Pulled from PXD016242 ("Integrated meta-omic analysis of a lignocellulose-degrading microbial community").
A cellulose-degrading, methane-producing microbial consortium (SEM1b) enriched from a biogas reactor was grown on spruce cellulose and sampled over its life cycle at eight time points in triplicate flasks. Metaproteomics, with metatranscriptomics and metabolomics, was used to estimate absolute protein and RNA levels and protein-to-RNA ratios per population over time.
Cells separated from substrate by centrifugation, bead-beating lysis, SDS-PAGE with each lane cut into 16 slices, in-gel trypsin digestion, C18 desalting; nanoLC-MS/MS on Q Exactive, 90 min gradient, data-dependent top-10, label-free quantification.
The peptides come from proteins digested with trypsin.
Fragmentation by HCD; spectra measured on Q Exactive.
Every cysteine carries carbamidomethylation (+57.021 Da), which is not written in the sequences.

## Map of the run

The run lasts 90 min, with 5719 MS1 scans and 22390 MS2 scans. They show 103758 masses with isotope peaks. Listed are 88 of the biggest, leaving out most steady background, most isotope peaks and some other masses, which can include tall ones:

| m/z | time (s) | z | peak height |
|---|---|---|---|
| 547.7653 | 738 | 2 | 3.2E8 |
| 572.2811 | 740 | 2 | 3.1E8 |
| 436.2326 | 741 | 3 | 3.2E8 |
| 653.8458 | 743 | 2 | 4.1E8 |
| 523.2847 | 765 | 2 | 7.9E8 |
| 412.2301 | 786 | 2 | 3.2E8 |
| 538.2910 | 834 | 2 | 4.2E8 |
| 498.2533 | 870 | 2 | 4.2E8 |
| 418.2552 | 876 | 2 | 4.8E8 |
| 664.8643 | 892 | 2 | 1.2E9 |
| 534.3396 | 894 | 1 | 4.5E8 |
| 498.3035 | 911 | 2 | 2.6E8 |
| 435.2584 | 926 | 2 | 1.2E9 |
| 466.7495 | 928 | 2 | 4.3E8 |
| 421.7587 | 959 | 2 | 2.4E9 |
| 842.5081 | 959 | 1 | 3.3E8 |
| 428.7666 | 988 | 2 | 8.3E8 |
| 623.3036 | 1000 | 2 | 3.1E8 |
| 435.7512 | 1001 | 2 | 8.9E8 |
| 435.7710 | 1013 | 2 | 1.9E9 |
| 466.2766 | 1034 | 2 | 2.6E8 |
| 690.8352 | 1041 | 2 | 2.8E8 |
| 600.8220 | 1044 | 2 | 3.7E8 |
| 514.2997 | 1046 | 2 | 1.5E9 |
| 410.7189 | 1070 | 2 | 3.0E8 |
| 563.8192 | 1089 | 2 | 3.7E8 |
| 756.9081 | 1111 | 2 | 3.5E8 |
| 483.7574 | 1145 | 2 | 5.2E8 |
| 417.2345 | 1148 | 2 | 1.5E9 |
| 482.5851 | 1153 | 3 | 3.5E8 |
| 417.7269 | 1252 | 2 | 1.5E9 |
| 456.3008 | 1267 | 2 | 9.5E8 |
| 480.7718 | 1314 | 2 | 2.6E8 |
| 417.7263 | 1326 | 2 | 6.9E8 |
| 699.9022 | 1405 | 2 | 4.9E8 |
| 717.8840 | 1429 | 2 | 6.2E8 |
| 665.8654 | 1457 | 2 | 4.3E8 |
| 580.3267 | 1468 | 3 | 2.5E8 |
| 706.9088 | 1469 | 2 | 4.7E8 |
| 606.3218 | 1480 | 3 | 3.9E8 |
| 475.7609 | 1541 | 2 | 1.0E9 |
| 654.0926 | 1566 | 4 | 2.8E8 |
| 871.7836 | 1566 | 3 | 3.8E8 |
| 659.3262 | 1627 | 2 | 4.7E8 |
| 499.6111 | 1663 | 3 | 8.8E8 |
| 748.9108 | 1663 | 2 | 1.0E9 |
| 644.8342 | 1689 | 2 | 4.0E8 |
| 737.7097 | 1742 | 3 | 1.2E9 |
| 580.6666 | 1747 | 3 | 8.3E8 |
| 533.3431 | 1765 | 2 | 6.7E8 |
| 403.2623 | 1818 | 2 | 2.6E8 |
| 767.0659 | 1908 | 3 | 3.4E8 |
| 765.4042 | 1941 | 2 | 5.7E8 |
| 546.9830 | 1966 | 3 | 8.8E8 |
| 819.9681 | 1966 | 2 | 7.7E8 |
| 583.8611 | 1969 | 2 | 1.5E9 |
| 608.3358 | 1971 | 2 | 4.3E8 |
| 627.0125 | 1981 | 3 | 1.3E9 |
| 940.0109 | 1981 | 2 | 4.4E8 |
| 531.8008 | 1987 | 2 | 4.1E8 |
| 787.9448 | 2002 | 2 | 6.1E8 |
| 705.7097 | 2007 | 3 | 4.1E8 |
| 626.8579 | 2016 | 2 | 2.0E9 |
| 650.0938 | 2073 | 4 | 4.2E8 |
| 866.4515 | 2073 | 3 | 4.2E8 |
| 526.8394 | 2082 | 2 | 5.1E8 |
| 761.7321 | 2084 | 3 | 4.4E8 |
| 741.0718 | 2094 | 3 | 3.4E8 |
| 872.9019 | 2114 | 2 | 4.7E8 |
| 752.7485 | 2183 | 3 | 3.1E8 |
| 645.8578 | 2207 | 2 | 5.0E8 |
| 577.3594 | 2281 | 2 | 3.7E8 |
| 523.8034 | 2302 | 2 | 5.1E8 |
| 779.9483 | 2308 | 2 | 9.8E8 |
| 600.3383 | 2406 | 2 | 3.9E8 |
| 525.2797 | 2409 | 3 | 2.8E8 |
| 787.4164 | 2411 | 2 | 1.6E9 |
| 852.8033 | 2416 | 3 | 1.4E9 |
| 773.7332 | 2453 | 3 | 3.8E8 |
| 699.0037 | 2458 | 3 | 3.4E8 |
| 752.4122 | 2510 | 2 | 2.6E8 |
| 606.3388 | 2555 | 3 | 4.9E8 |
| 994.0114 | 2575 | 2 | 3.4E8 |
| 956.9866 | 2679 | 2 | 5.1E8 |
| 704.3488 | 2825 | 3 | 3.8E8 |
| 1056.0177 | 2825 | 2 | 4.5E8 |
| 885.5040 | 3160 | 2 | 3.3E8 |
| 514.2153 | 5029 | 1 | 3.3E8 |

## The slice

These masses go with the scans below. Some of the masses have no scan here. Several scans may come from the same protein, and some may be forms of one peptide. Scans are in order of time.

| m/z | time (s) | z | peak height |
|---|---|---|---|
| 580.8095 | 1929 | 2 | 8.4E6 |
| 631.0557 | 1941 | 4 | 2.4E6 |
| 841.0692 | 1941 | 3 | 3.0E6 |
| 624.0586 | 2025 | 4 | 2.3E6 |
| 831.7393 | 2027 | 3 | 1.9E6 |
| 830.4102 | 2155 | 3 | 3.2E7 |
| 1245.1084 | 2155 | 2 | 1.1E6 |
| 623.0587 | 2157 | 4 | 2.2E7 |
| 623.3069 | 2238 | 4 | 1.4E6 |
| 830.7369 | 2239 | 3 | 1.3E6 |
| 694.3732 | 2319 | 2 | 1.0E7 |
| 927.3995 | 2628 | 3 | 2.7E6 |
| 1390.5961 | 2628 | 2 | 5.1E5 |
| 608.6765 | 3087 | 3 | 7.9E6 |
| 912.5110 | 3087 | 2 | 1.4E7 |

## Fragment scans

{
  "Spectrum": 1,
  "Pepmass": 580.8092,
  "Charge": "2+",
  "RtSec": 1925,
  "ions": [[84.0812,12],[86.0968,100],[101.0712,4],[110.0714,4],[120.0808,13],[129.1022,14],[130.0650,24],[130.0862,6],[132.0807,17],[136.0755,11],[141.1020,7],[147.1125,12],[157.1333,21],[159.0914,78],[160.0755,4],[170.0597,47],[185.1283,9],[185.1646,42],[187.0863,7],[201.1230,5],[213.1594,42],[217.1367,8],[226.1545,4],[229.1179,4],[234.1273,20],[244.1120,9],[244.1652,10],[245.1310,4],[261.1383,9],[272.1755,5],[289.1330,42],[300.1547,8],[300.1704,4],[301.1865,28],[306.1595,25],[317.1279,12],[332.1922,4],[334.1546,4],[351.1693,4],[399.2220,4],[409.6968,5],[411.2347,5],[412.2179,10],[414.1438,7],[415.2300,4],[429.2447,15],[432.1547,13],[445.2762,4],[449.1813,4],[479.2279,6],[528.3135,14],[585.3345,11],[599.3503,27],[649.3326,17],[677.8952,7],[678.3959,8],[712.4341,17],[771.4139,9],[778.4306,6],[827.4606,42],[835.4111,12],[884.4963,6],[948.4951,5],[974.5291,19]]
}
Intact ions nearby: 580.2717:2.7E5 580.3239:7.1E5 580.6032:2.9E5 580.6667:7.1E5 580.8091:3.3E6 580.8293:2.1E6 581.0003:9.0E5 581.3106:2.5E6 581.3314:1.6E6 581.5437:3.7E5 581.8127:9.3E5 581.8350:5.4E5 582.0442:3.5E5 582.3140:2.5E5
Best match: WFDIAVQGPK
Chance of being right: 99%
Protein: Aminomethyltransferase (gcvT, B5Y9D5, Coprothermobacter proteolyticus)
Assignments: 84.0812 [imm K-NH3] | 86.0968 [imm L/I] | 101.0712 [imm Q] | 120.0808 [imm F] | 129.1022 [y(1)-H2O] | 130.0862 [y(1)-NH3] | 147.1125 [y(1)] | 157.1333 [internal IA-CO] | 159.0914 [imm W] | 185.1283 [internal IA] | 201.1230 [internal DI-CO] | 226.1545 [y(2)-H2O] | 229.1179 [internal DI] | 244.1652 [y(2)] | 300.1547 [internal DIA] | 301.1865 [y(3)] | 306.1595 [a(2)] | 334.1546 [b(2)] | 399.2220 [internal DIAV] | 411.2347 [y(4)-H2O] | 412.2179 [y(4)-NH3] | 429.2447 [y(4)] | 449.1813 [b(3)] | 528.3135 [y(5)] | 599.3503 [y(6)] | 712.4341 [y(7)] | 827.4606 [y(8)] | 974.5291 [y(9)]
Probable co-eluting peptide: VIIWGLGAM(+15.99)GK (2+, m/z 580.83): 213.1594 [b(2)] | 351.1693 [y(3)] | 479.2279 [y(5)] | 649.3326 [y(7)] | 835.4111 [y(8)] | 948.4951 [y(9)]

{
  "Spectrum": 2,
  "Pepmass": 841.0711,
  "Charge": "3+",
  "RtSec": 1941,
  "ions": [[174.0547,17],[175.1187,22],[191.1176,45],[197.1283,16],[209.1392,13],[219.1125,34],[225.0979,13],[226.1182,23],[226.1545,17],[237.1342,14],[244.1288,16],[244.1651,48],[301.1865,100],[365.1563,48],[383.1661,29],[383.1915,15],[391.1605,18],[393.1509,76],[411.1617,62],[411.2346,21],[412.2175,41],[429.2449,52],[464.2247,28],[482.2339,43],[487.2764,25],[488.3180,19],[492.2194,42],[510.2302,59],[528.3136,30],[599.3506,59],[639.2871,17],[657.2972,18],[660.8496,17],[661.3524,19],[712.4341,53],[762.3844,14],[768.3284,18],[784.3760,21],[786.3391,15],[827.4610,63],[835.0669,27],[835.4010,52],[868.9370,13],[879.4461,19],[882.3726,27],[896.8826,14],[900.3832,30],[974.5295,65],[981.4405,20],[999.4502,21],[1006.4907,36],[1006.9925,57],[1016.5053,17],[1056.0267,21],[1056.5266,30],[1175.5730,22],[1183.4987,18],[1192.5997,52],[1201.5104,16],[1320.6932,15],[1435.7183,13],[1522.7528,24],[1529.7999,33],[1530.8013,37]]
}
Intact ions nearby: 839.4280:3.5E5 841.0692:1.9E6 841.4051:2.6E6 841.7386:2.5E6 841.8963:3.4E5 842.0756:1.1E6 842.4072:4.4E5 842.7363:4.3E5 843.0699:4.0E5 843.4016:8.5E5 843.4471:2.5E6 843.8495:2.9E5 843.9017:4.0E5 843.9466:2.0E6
Compared with scan 1, this peptide measures about 1360.59 Da heavier. Recurring here: scan 1's y(2), y(3), y(4), y(5), y(6), y(7), y(8) and y(9).
Best match: EGSHVFENVSDKW(+31.99)FDIAVQGPK
Chance of being right: 90%
Protein: Aminomethyltransferase (gcvT, B5Y9D5, Coprothermobacter proteolyticus)
Assignments: 209.1392 [internal HV-CO] | 225.0979 [internal SH] | 226.1545 [y(2)-H2O] | 237.1342 [internal HV] | 244.1288 [internal DK] | 244.1651 [y(2)] | 301.1865 [y(3)] | 383.1661 [a(4)] | 391.1605 [internal FEN] | 393.1509 [b(4)-H2O] | 411.1617 [b(4)] | 411.2346 [y(4)-H2O] | 412.2175 [y(4)-NH3] | 429.2449 [y(4)] | 482.2339 [a(5)] | 492.2194 [b(5)-H2O] | 510.2302 [b(5)] | 528.3136 [y(5)] | 599.3506 [y(6)] | 639.2871 [b(6)-H2O] | 657.2972 [b(6)] | 660.8496 [y(11)++] | 661.3524 [y(11)++ M+1] | 712.4341 [y(7)] | 768.3284 [b(7)-H2O] | 786.3391 [b(7)] | 827.4610 [y(8)] | 835.0669 [precursor-H2O+++] | 835.4010 [precursor-NH3+++] | 882.3726 [b(8)-H2O] | 896.8826 [b(15)-NH3++] | 900.3832 [b(8)] | 974.5295 [y(9)] | 981.4405 [b(9)-H2O] | 999.4502 [b(9)] | 1006.4907 [y(17)++] | 1006.9925 [y(17)++ M+1] | 1056.0267 [y(18)++] | 1056.5266 [y(18)++ M+1] | 1175.5730 [y(10)-NH3] | 1183.4987 [b(11)-H2O] | 1192.5997 [y(10)] | 1201.5104 [b(11)] | 1320.6932 [y(11)] | 1435.7183 [y(12)] | 1522.7528 [y(13)]

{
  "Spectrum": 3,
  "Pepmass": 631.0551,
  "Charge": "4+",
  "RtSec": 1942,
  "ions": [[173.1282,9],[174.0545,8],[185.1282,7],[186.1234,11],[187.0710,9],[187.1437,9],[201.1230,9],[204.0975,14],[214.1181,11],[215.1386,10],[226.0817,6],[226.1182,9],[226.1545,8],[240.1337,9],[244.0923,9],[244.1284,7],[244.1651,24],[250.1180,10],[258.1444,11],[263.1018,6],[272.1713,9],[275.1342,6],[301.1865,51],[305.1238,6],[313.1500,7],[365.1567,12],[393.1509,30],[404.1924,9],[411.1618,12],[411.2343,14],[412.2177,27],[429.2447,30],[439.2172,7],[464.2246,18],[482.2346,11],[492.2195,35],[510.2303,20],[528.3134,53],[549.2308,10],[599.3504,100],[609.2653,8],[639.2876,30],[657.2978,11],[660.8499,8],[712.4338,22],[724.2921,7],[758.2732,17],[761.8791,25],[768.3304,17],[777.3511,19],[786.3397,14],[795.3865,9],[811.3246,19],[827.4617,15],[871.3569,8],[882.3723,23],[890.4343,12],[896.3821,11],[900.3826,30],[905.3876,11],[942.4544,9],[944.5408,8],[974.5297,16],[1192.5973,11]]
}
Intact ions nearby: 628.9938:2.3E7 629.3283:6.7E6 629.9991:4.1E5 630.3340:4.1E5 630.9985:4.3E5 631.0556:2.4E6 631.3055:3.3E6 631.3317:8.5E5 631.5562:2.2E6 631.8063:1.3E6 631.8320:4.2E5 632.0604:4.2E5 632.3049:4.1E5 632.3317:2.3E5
The same neutral mass as scan 2, in a different charge state and at about the same time. Shared peaks include that scan's y(4), y(5), y(6), y(7), y(8), y(9), y(10) and y(11)++.
Best match: EGSHVFENVSDKW(+31.99)FDIAVQGPK
Chance of being right: 90%
Protein: Aminomethyltransferase (gcvT, B5Y9D5, Coprothermobacter proteolyticus)
Assignments: 185.1282 [internal IA] | 186.1234 [internal NV-CO] | 187.0710 [b(2)] | 214.1181 [internal NV] | 226.0817 [internal EN-H2O] | 226.1545 [y(2)-H2O] | 244.0923 [internal EN] | 244.1284 [internal DK] | 244.1651 [y(2)] | 263.1018 [internal FD] | 301.1865 [y(3)] | 393.1509 [b(4)-H2O] | 411.1618 [b(4)] | 411.2343 [y(4)-H2O] | 412.2177 [y(4)-NH3] | 429.2447 [y(4)] | 482.2346 [a(5)] | 492.2195 [b(5)-H2O] | 510.2303 [b(5)] | 528.3134 [y(5)] | 549.2308 [internal SDKW(+31.99)] | 599.3504 [y(6)] | 609.2653 [internal DKW(+31.99)F] | 639.2876 [b(6)-H2O] | 657.2978 [b(6)] | 660.8499 [y(11)++] | 712.4338 [y(7)] | 761.8791 [y(13)++] | 768.3304 [b(7)-H2O] | 786.3397 [b(7)] | 827.4617 [y(8)] | 882.3723 [b(8)-H2O] | 896.3821 [b(15)-H2O++] | 900.3826 [b(8)] | 905.3876 [b(15)++] | 974.5297 [y(9)] | 1192.5973 [y(10)]

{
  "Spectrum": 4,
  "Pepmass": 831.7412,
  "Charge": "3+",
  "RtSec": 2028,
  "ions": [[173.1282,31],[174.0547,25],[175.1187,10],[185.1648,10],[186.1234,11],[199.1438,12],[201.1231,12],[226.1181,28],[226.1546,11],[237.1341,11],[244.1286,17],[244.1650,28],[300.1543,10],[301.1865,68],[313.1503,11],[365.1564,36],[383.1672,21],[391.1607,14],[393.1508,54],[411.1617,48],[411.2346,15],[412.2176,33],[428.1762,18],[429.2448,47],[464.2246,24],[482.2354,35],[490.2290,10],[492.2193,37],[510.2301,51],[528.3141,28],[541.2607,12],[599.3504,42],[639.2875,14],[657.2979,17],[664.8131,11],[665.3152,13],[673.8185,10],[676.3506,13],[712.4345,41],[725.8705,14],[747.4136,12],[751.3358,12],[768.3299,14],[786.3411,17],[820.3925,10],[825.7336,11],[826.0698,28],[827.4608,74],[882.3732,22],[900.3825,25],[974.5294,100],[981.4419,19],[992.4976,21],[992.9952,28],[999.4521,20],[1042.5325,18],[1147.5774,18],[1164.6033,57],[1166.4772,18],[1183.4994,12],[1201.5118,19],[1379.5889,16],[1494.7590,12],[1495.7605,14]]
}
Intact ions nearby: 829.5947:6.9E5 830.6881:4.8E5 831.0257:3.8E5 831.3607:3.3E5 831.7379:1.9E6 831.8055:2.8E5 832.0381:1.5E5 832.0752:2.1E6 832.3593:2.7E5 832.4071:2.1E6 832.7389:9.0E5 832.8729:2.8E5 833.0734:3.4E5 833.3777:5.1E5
Relative to scan 3, this peptide measures about 27.99 Da lighter. The peaks in common include that scan's y(2), y(3), y(4), y(5), y(6), y(7), y(8) and y(9). Shifted by that mass: that scan's y(10) to 1164.6033.
Best match: EGSHVFENVSDKW(+3.99)FDIAVQGPK
Chance of being right: 90%
Protein: Aminomethyltransferase (gcvT, B5Y9D5, Coprothermobacter proteolyticus)
Assignments: 226.1546 [y(2)-H2O] | 237.1341 [internal HV] | 244.1286 [internal DK] | 244.1650 [y(2)] | 300.1543 [internal DIA] | 301.1865 [y(3)] | 383.1672 [a(4)] | 391.1607 [internal FEN] | 393.1508 [b(4)-H2O] | 411.1617 [b(4)] | 411.2346 [y(4)-H2O] | 412.2176 [y(4)-NH3] | 429.2448 [y(4)] | 482.2354 [a(5)] | 490.2290 [internal VFEN] | 492.2193 [b(5)-H2O] | 510.2301 [b(5)] | 528.3141 [y(5)] | 599.3504 [y(6)] | 639.2875 [b(6)-H2O] | 657.2979 [b(6)] | 712.4345 [y(7)] | 751.3358 [b(13)-H2O++] | 768.3299 [b(7)-H2O] | 786.3411 [b(7)] | 825.7336 [precursor-H2O+++] | 826.0698 [precursor-NH3+++] | 827.4608 [y(8)] | 882.3732 [b(8)-H2O] | 900.3825 [b(8)] | 974.5294 [y(9)] | 981.4419 [b(9)-H2O] | 992.4976 [y(17)++] | 992.9952 [y(17)++ M+1] | 999.4521 [b(9)] | 1147.5774 [y(10)-NH3] | 1164.6033 [y(10)] | 1183.4994 [b(11)-H2O] | 1201.5118 [b(11)] | 1494.7590 [y(13)] | 1495.7605 [y(13) M+1]

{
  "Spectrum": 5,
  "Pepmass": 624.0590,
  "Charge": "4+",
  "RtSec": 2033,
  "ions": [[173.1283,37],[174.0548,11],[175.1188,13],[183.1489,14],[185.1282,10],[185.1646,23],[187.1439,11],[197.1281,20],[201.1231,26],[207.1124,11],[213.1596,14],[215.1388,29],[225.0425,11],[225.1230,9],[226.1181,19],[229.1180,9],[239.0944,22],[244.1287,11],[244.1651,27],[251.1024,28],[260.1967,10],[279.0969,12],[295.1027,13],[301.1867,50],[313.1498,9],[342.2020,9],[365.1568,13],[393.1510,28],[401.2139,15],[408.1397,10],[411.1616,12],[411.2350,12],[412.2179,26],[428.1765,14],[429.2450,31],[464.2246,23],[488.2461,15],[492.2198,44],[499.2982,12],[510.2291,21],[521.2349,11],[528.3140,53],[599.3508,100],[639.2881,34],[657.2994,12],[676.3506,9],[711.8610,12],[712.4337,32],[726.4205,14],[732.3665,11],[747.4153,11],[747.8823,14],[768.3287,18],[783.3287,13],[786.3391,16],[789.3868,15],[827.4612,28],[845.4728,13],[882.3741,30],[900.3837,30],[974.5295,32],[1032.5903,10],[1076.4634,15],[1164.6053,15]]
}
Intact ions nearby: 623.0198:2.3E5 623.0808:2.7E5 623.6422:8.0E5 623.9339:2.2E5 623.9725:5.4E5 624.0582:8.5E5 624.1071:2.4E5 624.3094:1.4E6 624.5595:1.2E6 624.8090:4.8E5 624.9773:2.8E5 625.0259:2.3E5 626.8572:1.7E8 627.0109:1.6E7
The same neutral mass as scan 4, in a different charge state and at about the same time. Recurring here: that scan's y(3), y(4), y(5), y(6), y(7), y(8), y(9) and y(10).
Best match: EGSHVFENVSDKW(+3.99)FDIAVQGPK
Chance of being right: 90%
Protein: Aminomethyltransferase (gcvT, B5Y9D5, Coprothermobacter proteolyticus)
Assignments: 185.1282 [internal IA] | 201.1231 [internal DI-CO] | 229.1180 [internal DI] | 244.1287 [internal DK] | 244.1651 [y(2)] | 301.1867 [y(3)] | 393.1510 [b(4)-H2O] | 411.1616 [b(4)] | 411.2350 [y(4)-H2O] | 412.2179 [y(4)-NH3] | 429.2450 [y(4)] | 492.2198 [b(5)-H2O] | 510.2291 [b(5)] | 521.2349 [internal SDKW(+3.99)] | 528.3140 [y(5)] | 599.3508 [y(6)] | 639.2881 [b(6)-H2O] | 657.2994 [b(6)] | 712.4337 [y(7)] | 747.8823 [y(13)++] | 768.3287 [b(7)-H2O] | 786.3391 [b(7)] | 827.4612 [y(8)] | 882.3741 [b(8)-H2O] | 900.3837 [b(8)] | 974.5295 [y(9)] | 1164.6053 [y(10)]

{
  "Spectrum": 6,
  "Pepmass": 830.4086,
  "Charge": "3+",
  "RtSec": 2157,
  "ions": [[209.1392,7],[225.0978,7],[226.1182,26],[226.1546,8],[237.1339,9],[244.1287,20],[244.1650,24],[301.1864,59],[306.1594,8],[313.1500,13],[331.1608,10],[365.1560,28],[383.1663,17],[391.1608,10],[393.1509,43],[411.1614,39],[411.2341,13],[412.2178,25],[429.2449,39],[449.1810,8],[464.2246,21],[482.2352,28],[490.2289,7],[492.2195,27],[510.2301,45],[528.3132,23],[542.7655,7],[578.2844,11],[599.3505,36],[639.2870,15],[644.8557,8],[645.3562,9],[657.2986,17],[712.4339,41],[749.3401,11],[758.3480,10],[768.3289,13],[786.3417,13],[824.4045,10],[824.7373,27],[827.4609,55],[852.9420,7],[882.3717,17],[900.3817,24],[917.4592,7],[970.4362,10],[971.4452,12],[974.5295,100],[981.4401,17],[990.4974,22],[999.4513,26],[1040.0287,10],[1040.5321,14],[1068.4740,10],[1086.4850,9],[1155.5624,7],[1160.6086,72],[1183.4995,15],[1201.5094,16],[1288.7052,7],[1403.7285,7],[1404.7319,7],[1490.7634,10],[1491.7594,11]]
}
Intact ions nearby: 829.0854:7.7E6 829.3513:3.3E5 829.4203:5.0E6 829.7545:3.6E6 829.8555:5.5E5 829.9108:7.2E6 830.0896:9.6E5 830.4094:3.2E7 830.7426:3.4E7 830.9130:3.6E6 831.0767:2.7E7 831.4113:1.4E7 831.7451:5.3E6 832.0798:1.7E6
Relative to scan 4, the neutral mass is about 4.00 Da lighter. Recurring here: scan 4's y(2), y(3), y(4), y(5), y(6), y(7), y(8) and y(9). Moved by the same mass, divided by the ion's charge: scan 4's y(10) to 1160.6086, y(13) to 1490.7634, y(17)++ to 990.4974.
Best match: EGSHVFENVSDKWFDIAVQGPK
Chance of being right: 99%
Protein: Aminomethyltransferase (gcvT, B5Y9D5, Coprothermobacter proteolyticus)
Assignments: 209.1392 [internal HV-CO] | 225.0978 [internal SH] | 226.1546 [y(2)-H2O] | 237.1339 [internal HV] | 244.1287 [internal DK] | 244.1650 [y(2)] | 301.1864 [y(3)] | 313.1500 [internal SDK-H2O] | 331.1608 [internal SDK] | 383.1663 [a(4)] | 391.1608 [internal FEN] | 393.1509 [b(4)-H2O] | 411.1614 [b(4)] | 411.2341 [y(4)-H2O] | 412.2178 [y(4)-NH3] | 429.2449 [y(4)] | 449.1810 [internal WFD] | 482.2352 [a(5)] | 490.2289 [internal VFEN] | 492.2195 [b(5)-H2O] | 510.2301 [b(5)] | 528.3132 [y(5)] | 599.3505 [y(6)] | 639.2870 [b(6)-H2O] | 644.8557 [y(11)++] | 645.3562 [y(11)++ M+1] | 657.2986 [b(6)] | 712.4339 [y(7)] | 749.3401 [b(13)-H2O++] | 758.3480 [b(13)++] | 768.3289 [b(7)-H2O] | 786.3417 [b(7)] | 824.4045 [precursor-H2O+++] | 824.7373 [precursor-NH3+++] | 827.4609 [y(8)] | 882.3717 [b(8)-H2O] | 900.3817 [b(8)] | 974.5295 [y(9)] | 990.4974 [y(17)++] | 999.4513 [b(9)] | 1040.0287 [y(18)++] | 1040.5321 [y(18)++ M+1] | 1068.4740 [b(10)-H2O] | 1086.4850 [b(10)] | 1160.6086 [y(10)] | 1183.4995 [b(11)-H2O] | 1201.5094 [b(11)] | 1288.7052 [y(11)] | 1403.7285 [y(12)] | 1404.7319 [y(12) M+1] | 1490.7634 [y(13)] | 1491.7594 [y(13) M+1]

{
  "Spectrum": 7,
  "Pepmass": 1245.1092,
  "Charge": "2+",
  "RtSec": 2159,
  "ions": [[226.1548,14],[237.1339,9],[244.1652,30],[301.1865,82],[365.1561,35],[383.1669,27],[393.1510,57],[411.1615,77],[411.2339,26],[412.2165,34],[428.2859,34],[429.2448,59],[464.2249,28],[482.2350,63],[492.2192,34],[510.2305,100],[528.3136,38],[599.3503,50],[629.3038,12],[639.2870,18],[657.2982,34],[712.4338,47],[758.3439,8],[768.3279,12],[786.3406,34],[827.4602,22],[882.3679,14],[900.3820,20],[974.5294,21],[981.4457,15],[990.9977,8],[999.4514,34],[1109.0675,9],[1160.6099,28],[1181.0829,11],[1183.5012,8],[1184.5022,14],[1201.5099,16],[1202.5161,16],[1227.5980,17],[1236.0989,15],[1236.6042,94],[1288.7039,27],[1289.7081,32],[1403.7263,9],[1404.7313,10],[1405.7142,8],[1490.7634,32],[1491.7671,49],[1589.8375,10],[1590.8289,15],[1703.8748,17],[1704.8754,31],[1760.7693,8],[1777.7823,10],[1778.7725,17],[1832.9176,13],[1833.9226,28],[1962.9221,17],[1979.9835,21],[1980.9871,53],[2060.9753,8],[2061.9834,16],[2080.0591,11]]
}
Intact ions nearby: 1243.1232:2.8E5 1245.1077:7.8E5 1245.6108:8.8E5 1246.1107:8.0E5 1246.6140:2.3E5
Same neutral mass as scan 6, at another charge and at about the same time. Recurring here: that scan's y(6), y(7), y(8), y(9), y(10), y(11), y(12) and y(13).
Best match: EGSHVFENVSDKWFDIAVQGPK
Chance of being right: 99%
Protein: Aminomethyltransferase (gcvT, B5Y9D5, Coprothermobacter proteolyticus)
Assignments: 226.1548 [y(2)-H2O] | 237.1339 [internal HV] | 244.1652 [y(2)] | 301.1865 [y(3)] | 383.1669 [a(4)] | 393.1510 [b(4)-H2O] | 411.1615 [b(4)] | 411.2339 [y(4)-H2O] | 412.2165 [y(4)-NH3] | 429.2448 [y(4)] | 482.2350 [a(5)] | 492.2192 [b(5)-H2O] | 510.2305 [b(5)] | 528.3136 [y(5)] | 599.3503 [y(6)] | 629.3038 [a(6)] | 639.2870 [b(6)-H2O] | 657.2982 [b(6)] | 712.4338 [y(7)] | 758.3439 [b(13)++] | 768.3279 [b(7)-H2O] | 786.3406 [b(7)] | 827.4602 [y(8)] | 882.3679 [b(8)-H2O] | 900.3820 [b(8)] | 974.5294 [y(9)] | 981.4457 [b(17)++] | 999.4514 [b(9)] | 1160.6099 [y(10)] | 1183.5012 [b(11)-H2O] | 1201.5099 [b(11)] | 1202.5161 [b(11) M+1] | 1236.0989 [precursor-H2O++] | 1236.6042 [precursor-NH3++] | 1288.7039 [y(11)] | 1289.7081 [y(11) M+1] | 1403.7263 [y(12)] | 1404.7313 [y(12) M+1] | 1490.7634 [y(13)] | 1491.7671 [y(13) M+1] | 1589.8375 [y(14)] | 1590.8289 [y(14) M+1] | 1703.8748 [y(15)] | 1704.8754 [y(15) M+1] | 1777.7823 [b(15)] | 1778.7725 [b(15) M+1] | 1832.9176 [y(16)] | 1833.9226 [y(16) M+1] | 1979.9835 [y(17)] | 2060.9753 [b(18)] | 2061.9834 [b(18) M+1]

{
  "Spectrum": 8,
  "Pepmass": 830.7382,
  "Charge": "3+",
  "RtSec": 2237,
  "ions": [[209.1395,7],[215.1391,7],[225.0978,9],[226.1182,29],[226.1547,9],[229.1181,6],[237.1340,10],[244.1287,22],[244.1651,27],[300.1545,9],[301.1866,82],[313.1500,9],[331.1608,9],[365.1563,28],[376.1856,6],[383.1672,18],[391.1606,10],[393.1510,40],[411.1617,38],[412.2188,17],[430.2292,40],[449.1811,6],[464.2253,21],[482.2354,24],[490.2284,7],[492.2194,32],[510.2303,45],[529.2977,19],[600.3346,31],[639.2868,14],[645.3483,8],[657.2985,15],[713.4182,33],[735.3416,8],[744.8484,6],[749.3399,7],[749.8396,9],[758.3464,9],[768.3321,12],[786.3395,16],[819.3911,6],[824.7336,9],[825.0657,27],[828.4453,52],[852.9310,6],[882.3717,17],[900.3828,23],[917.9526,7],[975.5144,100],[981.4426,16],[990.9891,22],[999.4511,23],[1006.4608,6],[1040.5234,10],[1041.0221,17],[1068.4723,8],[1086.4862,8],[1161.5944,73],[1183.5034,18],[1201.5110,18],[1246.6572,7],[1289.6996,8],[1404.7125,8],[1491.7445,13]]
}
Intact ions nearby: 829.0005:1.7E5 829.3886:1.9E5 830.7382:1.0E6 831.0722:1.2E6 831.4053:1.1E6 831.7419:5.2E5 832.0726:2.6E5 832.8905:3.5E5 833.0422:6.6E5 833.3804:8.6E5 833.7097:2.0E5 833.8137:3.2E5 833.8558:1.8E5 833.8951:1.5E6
Compared with scan 6, this peptide measures about 0.99 Da heavier. Shared peaks include scan 6's b(7), b(8), b(9), b(10), b(11), b(13)++, y(2) and y(3). Moved by the same mass: scan 6's y(4) to 430.2292, y(5) to 529.2977, y(6) to 600.3346, y(7) to 713.4182, y(8) to 828.4453.
Best match: EGSHVFENVSDKWFDIAVQ(+0.98)GPK
Chance of being right: 99%
Protein: Aminomethyltransferase (gcvT, B5Y9D5, Coprothermobacter proteolyticus)
Assignments: 209.1395 [internal HV-CO] | 225.0978 [internal SH] | 226.1547 [y(2)-H2O] | 229.1181 [internal DI] | 237.1340 [internal HV] | 244.1287 [internal DK] | 244.1651 [y(2)] | 300.1545 [internal DIA] | 301.1866 [y(3)] | 313.1500 [internal SDK-H2O] | 331.1608 [internal SDK] | 376.1856 [internal VFE] | 383.1672 [a(4)] | 391.1606 [internal FEN] | 393.1510 [b(4)-H2O] | 411.1617 [b(4)] | 412.2188 [y(4)-H2O] | 430.2292 [y(4)] | 449.1811 [internal WFD] | 482.2354 [a(5)] | 490.2284 [internal VFEN] | 492.2194 [b(5)-H2O] | 510.2303 [b(5)] | 529.2977 [y(5)] | 600.3346 [y(6)] | 639.2868 [b(6)-H2O] | 645.3483 [y(11)++] | 657.2985 [b(6)] | 713.4182 [y(7)] | 749.3399 [b(13)-H2O++] | 749.8396 [b(13)-NH3++] | 758.3464 [b(13)++] | 768.3321 [b(7)-H2O] | 786.3395 [b(7)] | 824.7336 [precursor-H2O+++] | 825.0657 [precursor-NH3+++] | 828.4453 [y(8)] | 852.9310 [y(15)++] | 882.3717 [b(8)-H2O] | 900.3828 [b(8)] | 975.5144 [y(9)] | 990.9891 [y(17)++] | 999.4511 [b(9)] | 1040.5234 [y(18)++] | 1041.0221 [y(18)++ M+1] | 1068.4723 [b(10)-H2O] | 1086.4862 [b(10)] | 1161.5944 [y(10)] | 1183.5034 [b(11)-H2O] | 1201.5110 [b(11)] | 1404.7125 [y(12)] | 1491.7445 [y(13)]

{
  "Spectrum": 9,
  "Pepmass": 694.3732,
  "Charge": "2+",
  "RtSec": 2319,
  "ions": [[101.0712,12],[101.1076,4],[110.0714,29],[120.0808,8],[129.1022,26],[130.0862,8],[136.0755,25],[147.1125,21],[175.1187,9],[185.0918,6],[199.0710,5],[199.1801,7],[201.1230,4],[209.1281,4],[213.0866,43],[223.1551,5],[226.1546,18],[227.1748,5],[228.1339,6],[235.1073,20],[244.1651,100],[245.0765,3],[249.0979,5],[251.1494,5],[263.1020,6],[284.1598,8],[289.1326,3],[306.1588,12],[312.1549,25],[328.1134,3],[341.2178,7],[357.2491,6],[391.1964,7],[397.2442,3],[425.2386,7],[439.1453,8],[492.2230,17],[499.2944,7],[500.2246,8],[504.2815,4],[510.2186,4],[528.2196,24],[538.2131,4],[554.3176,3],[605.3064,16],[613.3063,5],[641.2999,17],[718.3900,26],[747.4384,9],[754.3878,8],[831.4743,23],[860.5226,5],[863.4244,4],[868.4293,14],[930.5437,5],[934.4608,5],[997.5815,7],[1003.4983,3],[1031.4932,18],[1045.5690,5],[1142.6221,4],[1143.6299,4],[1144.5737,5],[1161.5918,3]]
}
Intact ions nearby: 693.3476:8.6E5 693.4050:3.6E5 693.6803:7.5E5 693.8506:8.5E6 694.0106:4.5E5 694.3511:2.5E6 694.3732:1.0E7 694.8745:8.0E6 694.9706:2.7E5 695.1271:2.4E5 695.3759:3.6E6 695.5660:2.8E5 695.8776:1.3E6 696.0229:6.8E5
Best match: DFQHILNYLPK
Chance of being right: 99%
Protein: Aminomethyltransferase (gcvT, B5Y9D5, Coprothermobacter proteolyticus)
Assignments: 101.0712 [imm Q] | 101.1076 [imm K] | 110.0714 [imm H] | 120.0808 [imm F] | 129.1022 [y(1)-H2O] | 130.0862 [y(1)-NH3] | 136.0755 [imm Y] | 147.1125 [y(1)] | 199.1801 [internal IL-CO] | 223.1551 [internal HI-CO] | 226.1546 [y(2)-H2O] | 227.1748 [internal IL] | 228.1339 [internal LN] | 235.1073 [a(2)] | 244.1651 [y(2)] | 251.1494 [internal HI] | 263.1020 [b(2)] | 341.2178 [internal ILN] | 357.2491 [y(3)] | 391.1964 [internal LNY] | 499.2944 [y(8)++] | 500.2246 [a(4)] | 504.2815 [internal ILNY] | 528.2196 [b(4)] | 613.3063 [a(5)] | 641.2999 [b(5)] | 747.4384 [y(6)] | 754.3878 [b(6)] | 860.5226 [y(7)] | 868.4293 [b(7)] | 997.5815 [y(8)] | 1003.4983 [a(8)] | 1031.4932 [b(8)] | 1144.5737 [b(9)]
Probable co-eluting peptide: EDPDVILIGEMR (2+, m/z 693.85): 175.1187 [y(1)] | 245.0765 [b(2)] | 306.1588 [y(2)] | 492.2230 [y(4)] | 605.3064 [y(5)] | 718.3900 [y(6)] | 831.4743 [y(7)] | 930.5437 [y(8)] | 1045.5690 [y(9)] | 1142.6221 [y(10)]

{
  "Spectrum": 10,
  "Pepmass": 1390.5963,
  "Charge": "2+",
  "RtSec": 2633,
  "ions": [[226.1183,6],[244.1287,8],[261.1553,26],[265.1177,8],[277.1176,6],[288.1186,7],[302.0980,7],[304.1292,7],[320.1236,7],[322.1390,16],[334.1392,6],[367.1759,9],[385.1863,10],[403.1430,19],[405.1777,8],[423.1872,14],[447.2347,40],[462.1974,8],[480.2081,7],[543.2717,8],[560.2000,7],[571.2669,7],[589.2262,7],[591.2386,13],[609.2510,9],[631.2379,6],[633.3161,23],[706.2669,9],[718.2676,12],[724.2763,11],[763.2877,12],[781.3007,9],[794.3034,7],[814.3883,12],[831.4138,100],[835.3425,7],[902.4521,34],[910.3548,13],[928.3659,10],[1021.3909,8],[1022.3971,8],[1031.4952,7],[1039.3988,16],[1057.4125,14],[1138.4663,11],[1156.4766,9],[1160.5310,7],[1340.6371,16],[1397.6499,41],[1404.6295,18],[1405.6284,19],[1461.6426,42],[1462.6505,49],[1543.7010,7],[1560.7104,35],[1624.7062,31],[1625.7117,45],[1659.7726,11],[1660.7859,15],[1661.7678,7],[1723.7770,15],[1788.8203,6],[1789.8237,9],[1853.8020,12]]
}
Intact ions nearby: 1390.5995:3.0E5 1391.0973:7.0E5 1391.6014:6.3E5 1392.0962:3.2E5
Best match: TGYTGEDGFEVYGPM(+15.99)EEAPTWWNK
Chance of being right: 99%
Protein: Aminomethyltransferase (gcvT, B5Y9D5, Coprothermobacter proteolyticus)
Assignments: 244.1287 [y(2)-NH3] | 261.1553 [y(2)] | 265.1177 [internal YT] | 277.1176 [internal FE] | 288.1186 [internal TGE] | 302.0980 [internal GED] | 304.1292 [b(3)-H2O] | 320.1236 [internal DGF] | 322.1390 [b(3)] | 334.1392 [internal GFE] | 367.1759 [internal PTW-H2O] | 385.1863 [internal PTW] | 403.1430 [internal TGED] | 405.1777 [b(4)-H2O] | 423.1872 [b(4)] | 447.2347 [y(3)] | 462.1974 [b(5)-H2O] | 480.2081 [b(5)] | 571.2669 [internal PTWW] | 591.2386 [b(6)-H2O] | 609.2510 [b(6)] | 633.3161 [y(4)] | 706.2669 [b(7)-H2O] | 724.2763 [b(7)] | 763.2877 [b(8)-H2O] | 781.3007 [b(8)] | 814.3883 [y(6)-NH3] | 831.4138 [y(6)] | 902.4521 [y(7)] | 910.3548 [b(9)-H2O] | 928.3659 [b(9)] | 1031.4952 [y(8)] | 1039.3988 [b(10)-H2O] | 1057.4125 [b(10)] | 1138.4663 [b(11)-H2O] | 1156.4766 [b(11)] | 1160.5310 [y(9)] | 1397.6499 [y(12)-CH4SO] | 1404.6295 [y(11)] | 1405.6284 [y(11) M+1] | 1461.6426 [y(12)] | 1462.6505 [y(12) M+1] | 1560.7104 [y(13)-CH4SO] | 1624.7062 [y(13)] | 1625.7117 [y(13) M+1] | 1659.7726 [y(14)-CH4SO] | 1660.7859 [y(14)-CH4SO M+1] | 1723.7770 [y(14)] | 1788.8203 [y(15)-CH4SO] | 1789.8237 [y(15)-CH4SO M+1]

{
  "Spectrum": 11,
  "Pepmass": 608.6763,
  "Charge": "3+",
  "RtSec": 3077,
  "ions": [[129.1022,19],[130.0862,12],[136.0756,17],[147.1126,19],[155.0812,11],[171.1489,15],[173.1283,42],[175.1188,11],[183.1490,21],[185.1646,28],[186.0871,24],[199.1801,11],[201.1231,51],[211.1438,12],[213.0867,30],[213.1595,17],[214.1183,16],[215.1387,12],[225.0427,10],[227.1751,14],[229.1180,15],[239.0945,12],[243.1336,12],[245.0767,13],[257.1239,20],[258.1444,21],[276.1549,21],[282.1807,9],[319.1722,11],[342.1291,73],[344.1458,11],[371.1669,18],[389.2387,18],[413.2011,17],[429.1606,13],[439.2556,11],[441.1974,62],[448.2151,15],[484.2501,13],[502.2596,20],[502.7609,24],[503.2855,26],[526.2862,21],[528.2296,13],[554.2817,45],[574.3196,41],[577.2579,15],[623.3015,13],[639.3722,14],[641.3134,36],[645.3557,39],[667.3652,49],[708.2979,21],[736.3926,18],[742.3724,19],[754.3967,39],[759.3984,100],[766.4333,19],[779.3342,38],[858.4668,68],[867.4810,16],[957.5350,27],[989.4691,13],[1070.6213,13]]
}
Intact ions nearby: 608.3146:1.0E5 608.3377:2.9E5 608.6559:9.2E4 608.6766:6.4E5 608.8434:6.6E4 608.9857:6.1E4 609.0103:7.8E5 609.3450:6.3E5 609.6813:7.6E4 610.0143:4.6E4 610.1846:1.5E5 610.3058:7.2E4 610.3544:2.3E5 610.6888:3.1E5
Best match: LSPDEVLLVVNAANIEK
Chance of being right: 99%
Protein: Aminomethyltransferase (gcvT, B5Y9D5, Coprothermobacter proteolyticus)
Assignments: 129.1022 [y(1)-H2O] | 130.0862 [y(1)-NH3] | 147.1126 [y(1)] | 173.1283 [a(2)] | 185.1646 [internal VL-CO] | 186.0871 [internal NA] | 199.1801 [internal LL-CO] | 201.1231 [b(2)] | 213.0867 [internal PD] | 213.1595 [internal VL] | 214.1183 [internal VN] | 215.1387 [internal IE-CO] | 227.1751 [internal LL] | 229.1180 [internal EV] | 243.1336 [internal IE] | 245.0767 [internal DE] | 257.1239 [internal NAA] | 258.1444 [y(2)-H2O] | 276.1549 [y(2)] | 342.1291 [internal PDE] | 344.1458 [internal DEV] | 371.1669 [internal NAAN] | 389.2387 [y(3)] | 413.2011 [b(4)] | 429.1606 [internal SPDE] | 441.1974 [internal PDEV] | 503.2855 [y(4)] | 554.2817 [internal PDEVL] | 574.3196 [y(5)] | 623.3015 [b(6)-H2O] | 641.3134 [b(6)] | 645.3557 [y(6)] | 667.3652 [internal PDEVLL] | 736.3926 [b(7)-H2O] | 742.3724 [y(7)-NH3] | 754.3967 [b(7)] | 759.3984 [y(7)] | 858.4668 [y(8)] | 867.4810 [b(8)] | 957.5350 [y(9)] | 1070.6213 [y(10)]

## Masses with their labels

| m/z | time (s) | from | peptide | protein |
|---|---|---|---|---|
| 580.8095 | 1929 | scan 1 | WFDIAVQGPK | gcvT |
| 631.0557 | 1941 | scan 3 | EGSHVFENVSDKW(+31.99)FDIAVQGPK | gcvT |
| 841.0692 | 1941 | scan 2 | EGSHVFENVSDKW(+31.99)FDIAVQGPK | gcvT |
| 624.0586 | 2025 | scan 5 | EGSHVFENVSDKW(+3.99)FDIAVQGPK | gcvT |
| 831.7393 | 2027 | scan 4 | EGSHVFENVSDKW(+3.99)FDIAVQGPK | gcvT |
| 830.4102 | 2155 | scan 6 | EGSHVFENVSDKWFDIAVQGPK | gcvT |
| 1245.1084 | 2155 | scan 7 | EGSHVFENVSDKWFDIAVQGPK | gcvT |
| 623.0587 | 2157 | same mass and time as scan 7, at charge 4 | EGSHVFENVSDKWFDIAVQGPK | gcvT |
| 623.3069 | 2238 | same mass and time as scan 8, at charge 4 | EGSHVFENVSDKWFDIAVQ(+0.98)GPK | gcvT |
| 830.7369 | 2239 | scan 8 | EGSHVFENVSDKWFDIAVQ(+0.98)GPK | gcvT |
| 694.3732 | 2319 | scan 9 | DFQHILNYLPK | gcvT |
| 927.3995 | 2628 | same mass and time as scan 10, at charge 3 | TGYTGEDGFEVYGPM(+15.99)EEAPTWWNK | gcvT |
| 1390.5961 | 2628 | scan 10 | TGYTGEDGFEVYGPM(+15.99)EEAPTWWNK | gcvT |
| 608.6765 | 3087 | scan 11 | LSPDEVLLVVNAANIEK | gcvT |
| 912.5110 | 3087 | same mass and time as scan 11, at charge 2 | LSPDEVLLVVNAANIEK | gcvT |

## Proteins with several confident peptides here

- Scans 1, 2, 3, 4, 5, 6, 7, 8, 9, 10 and 11: 5 peptides of Aminomethyltransferase (gcvT, B5Y9D5, Coprothermobacter proteolyticus). These scans cover residues 102-151 and 184-207 of its 361 residues.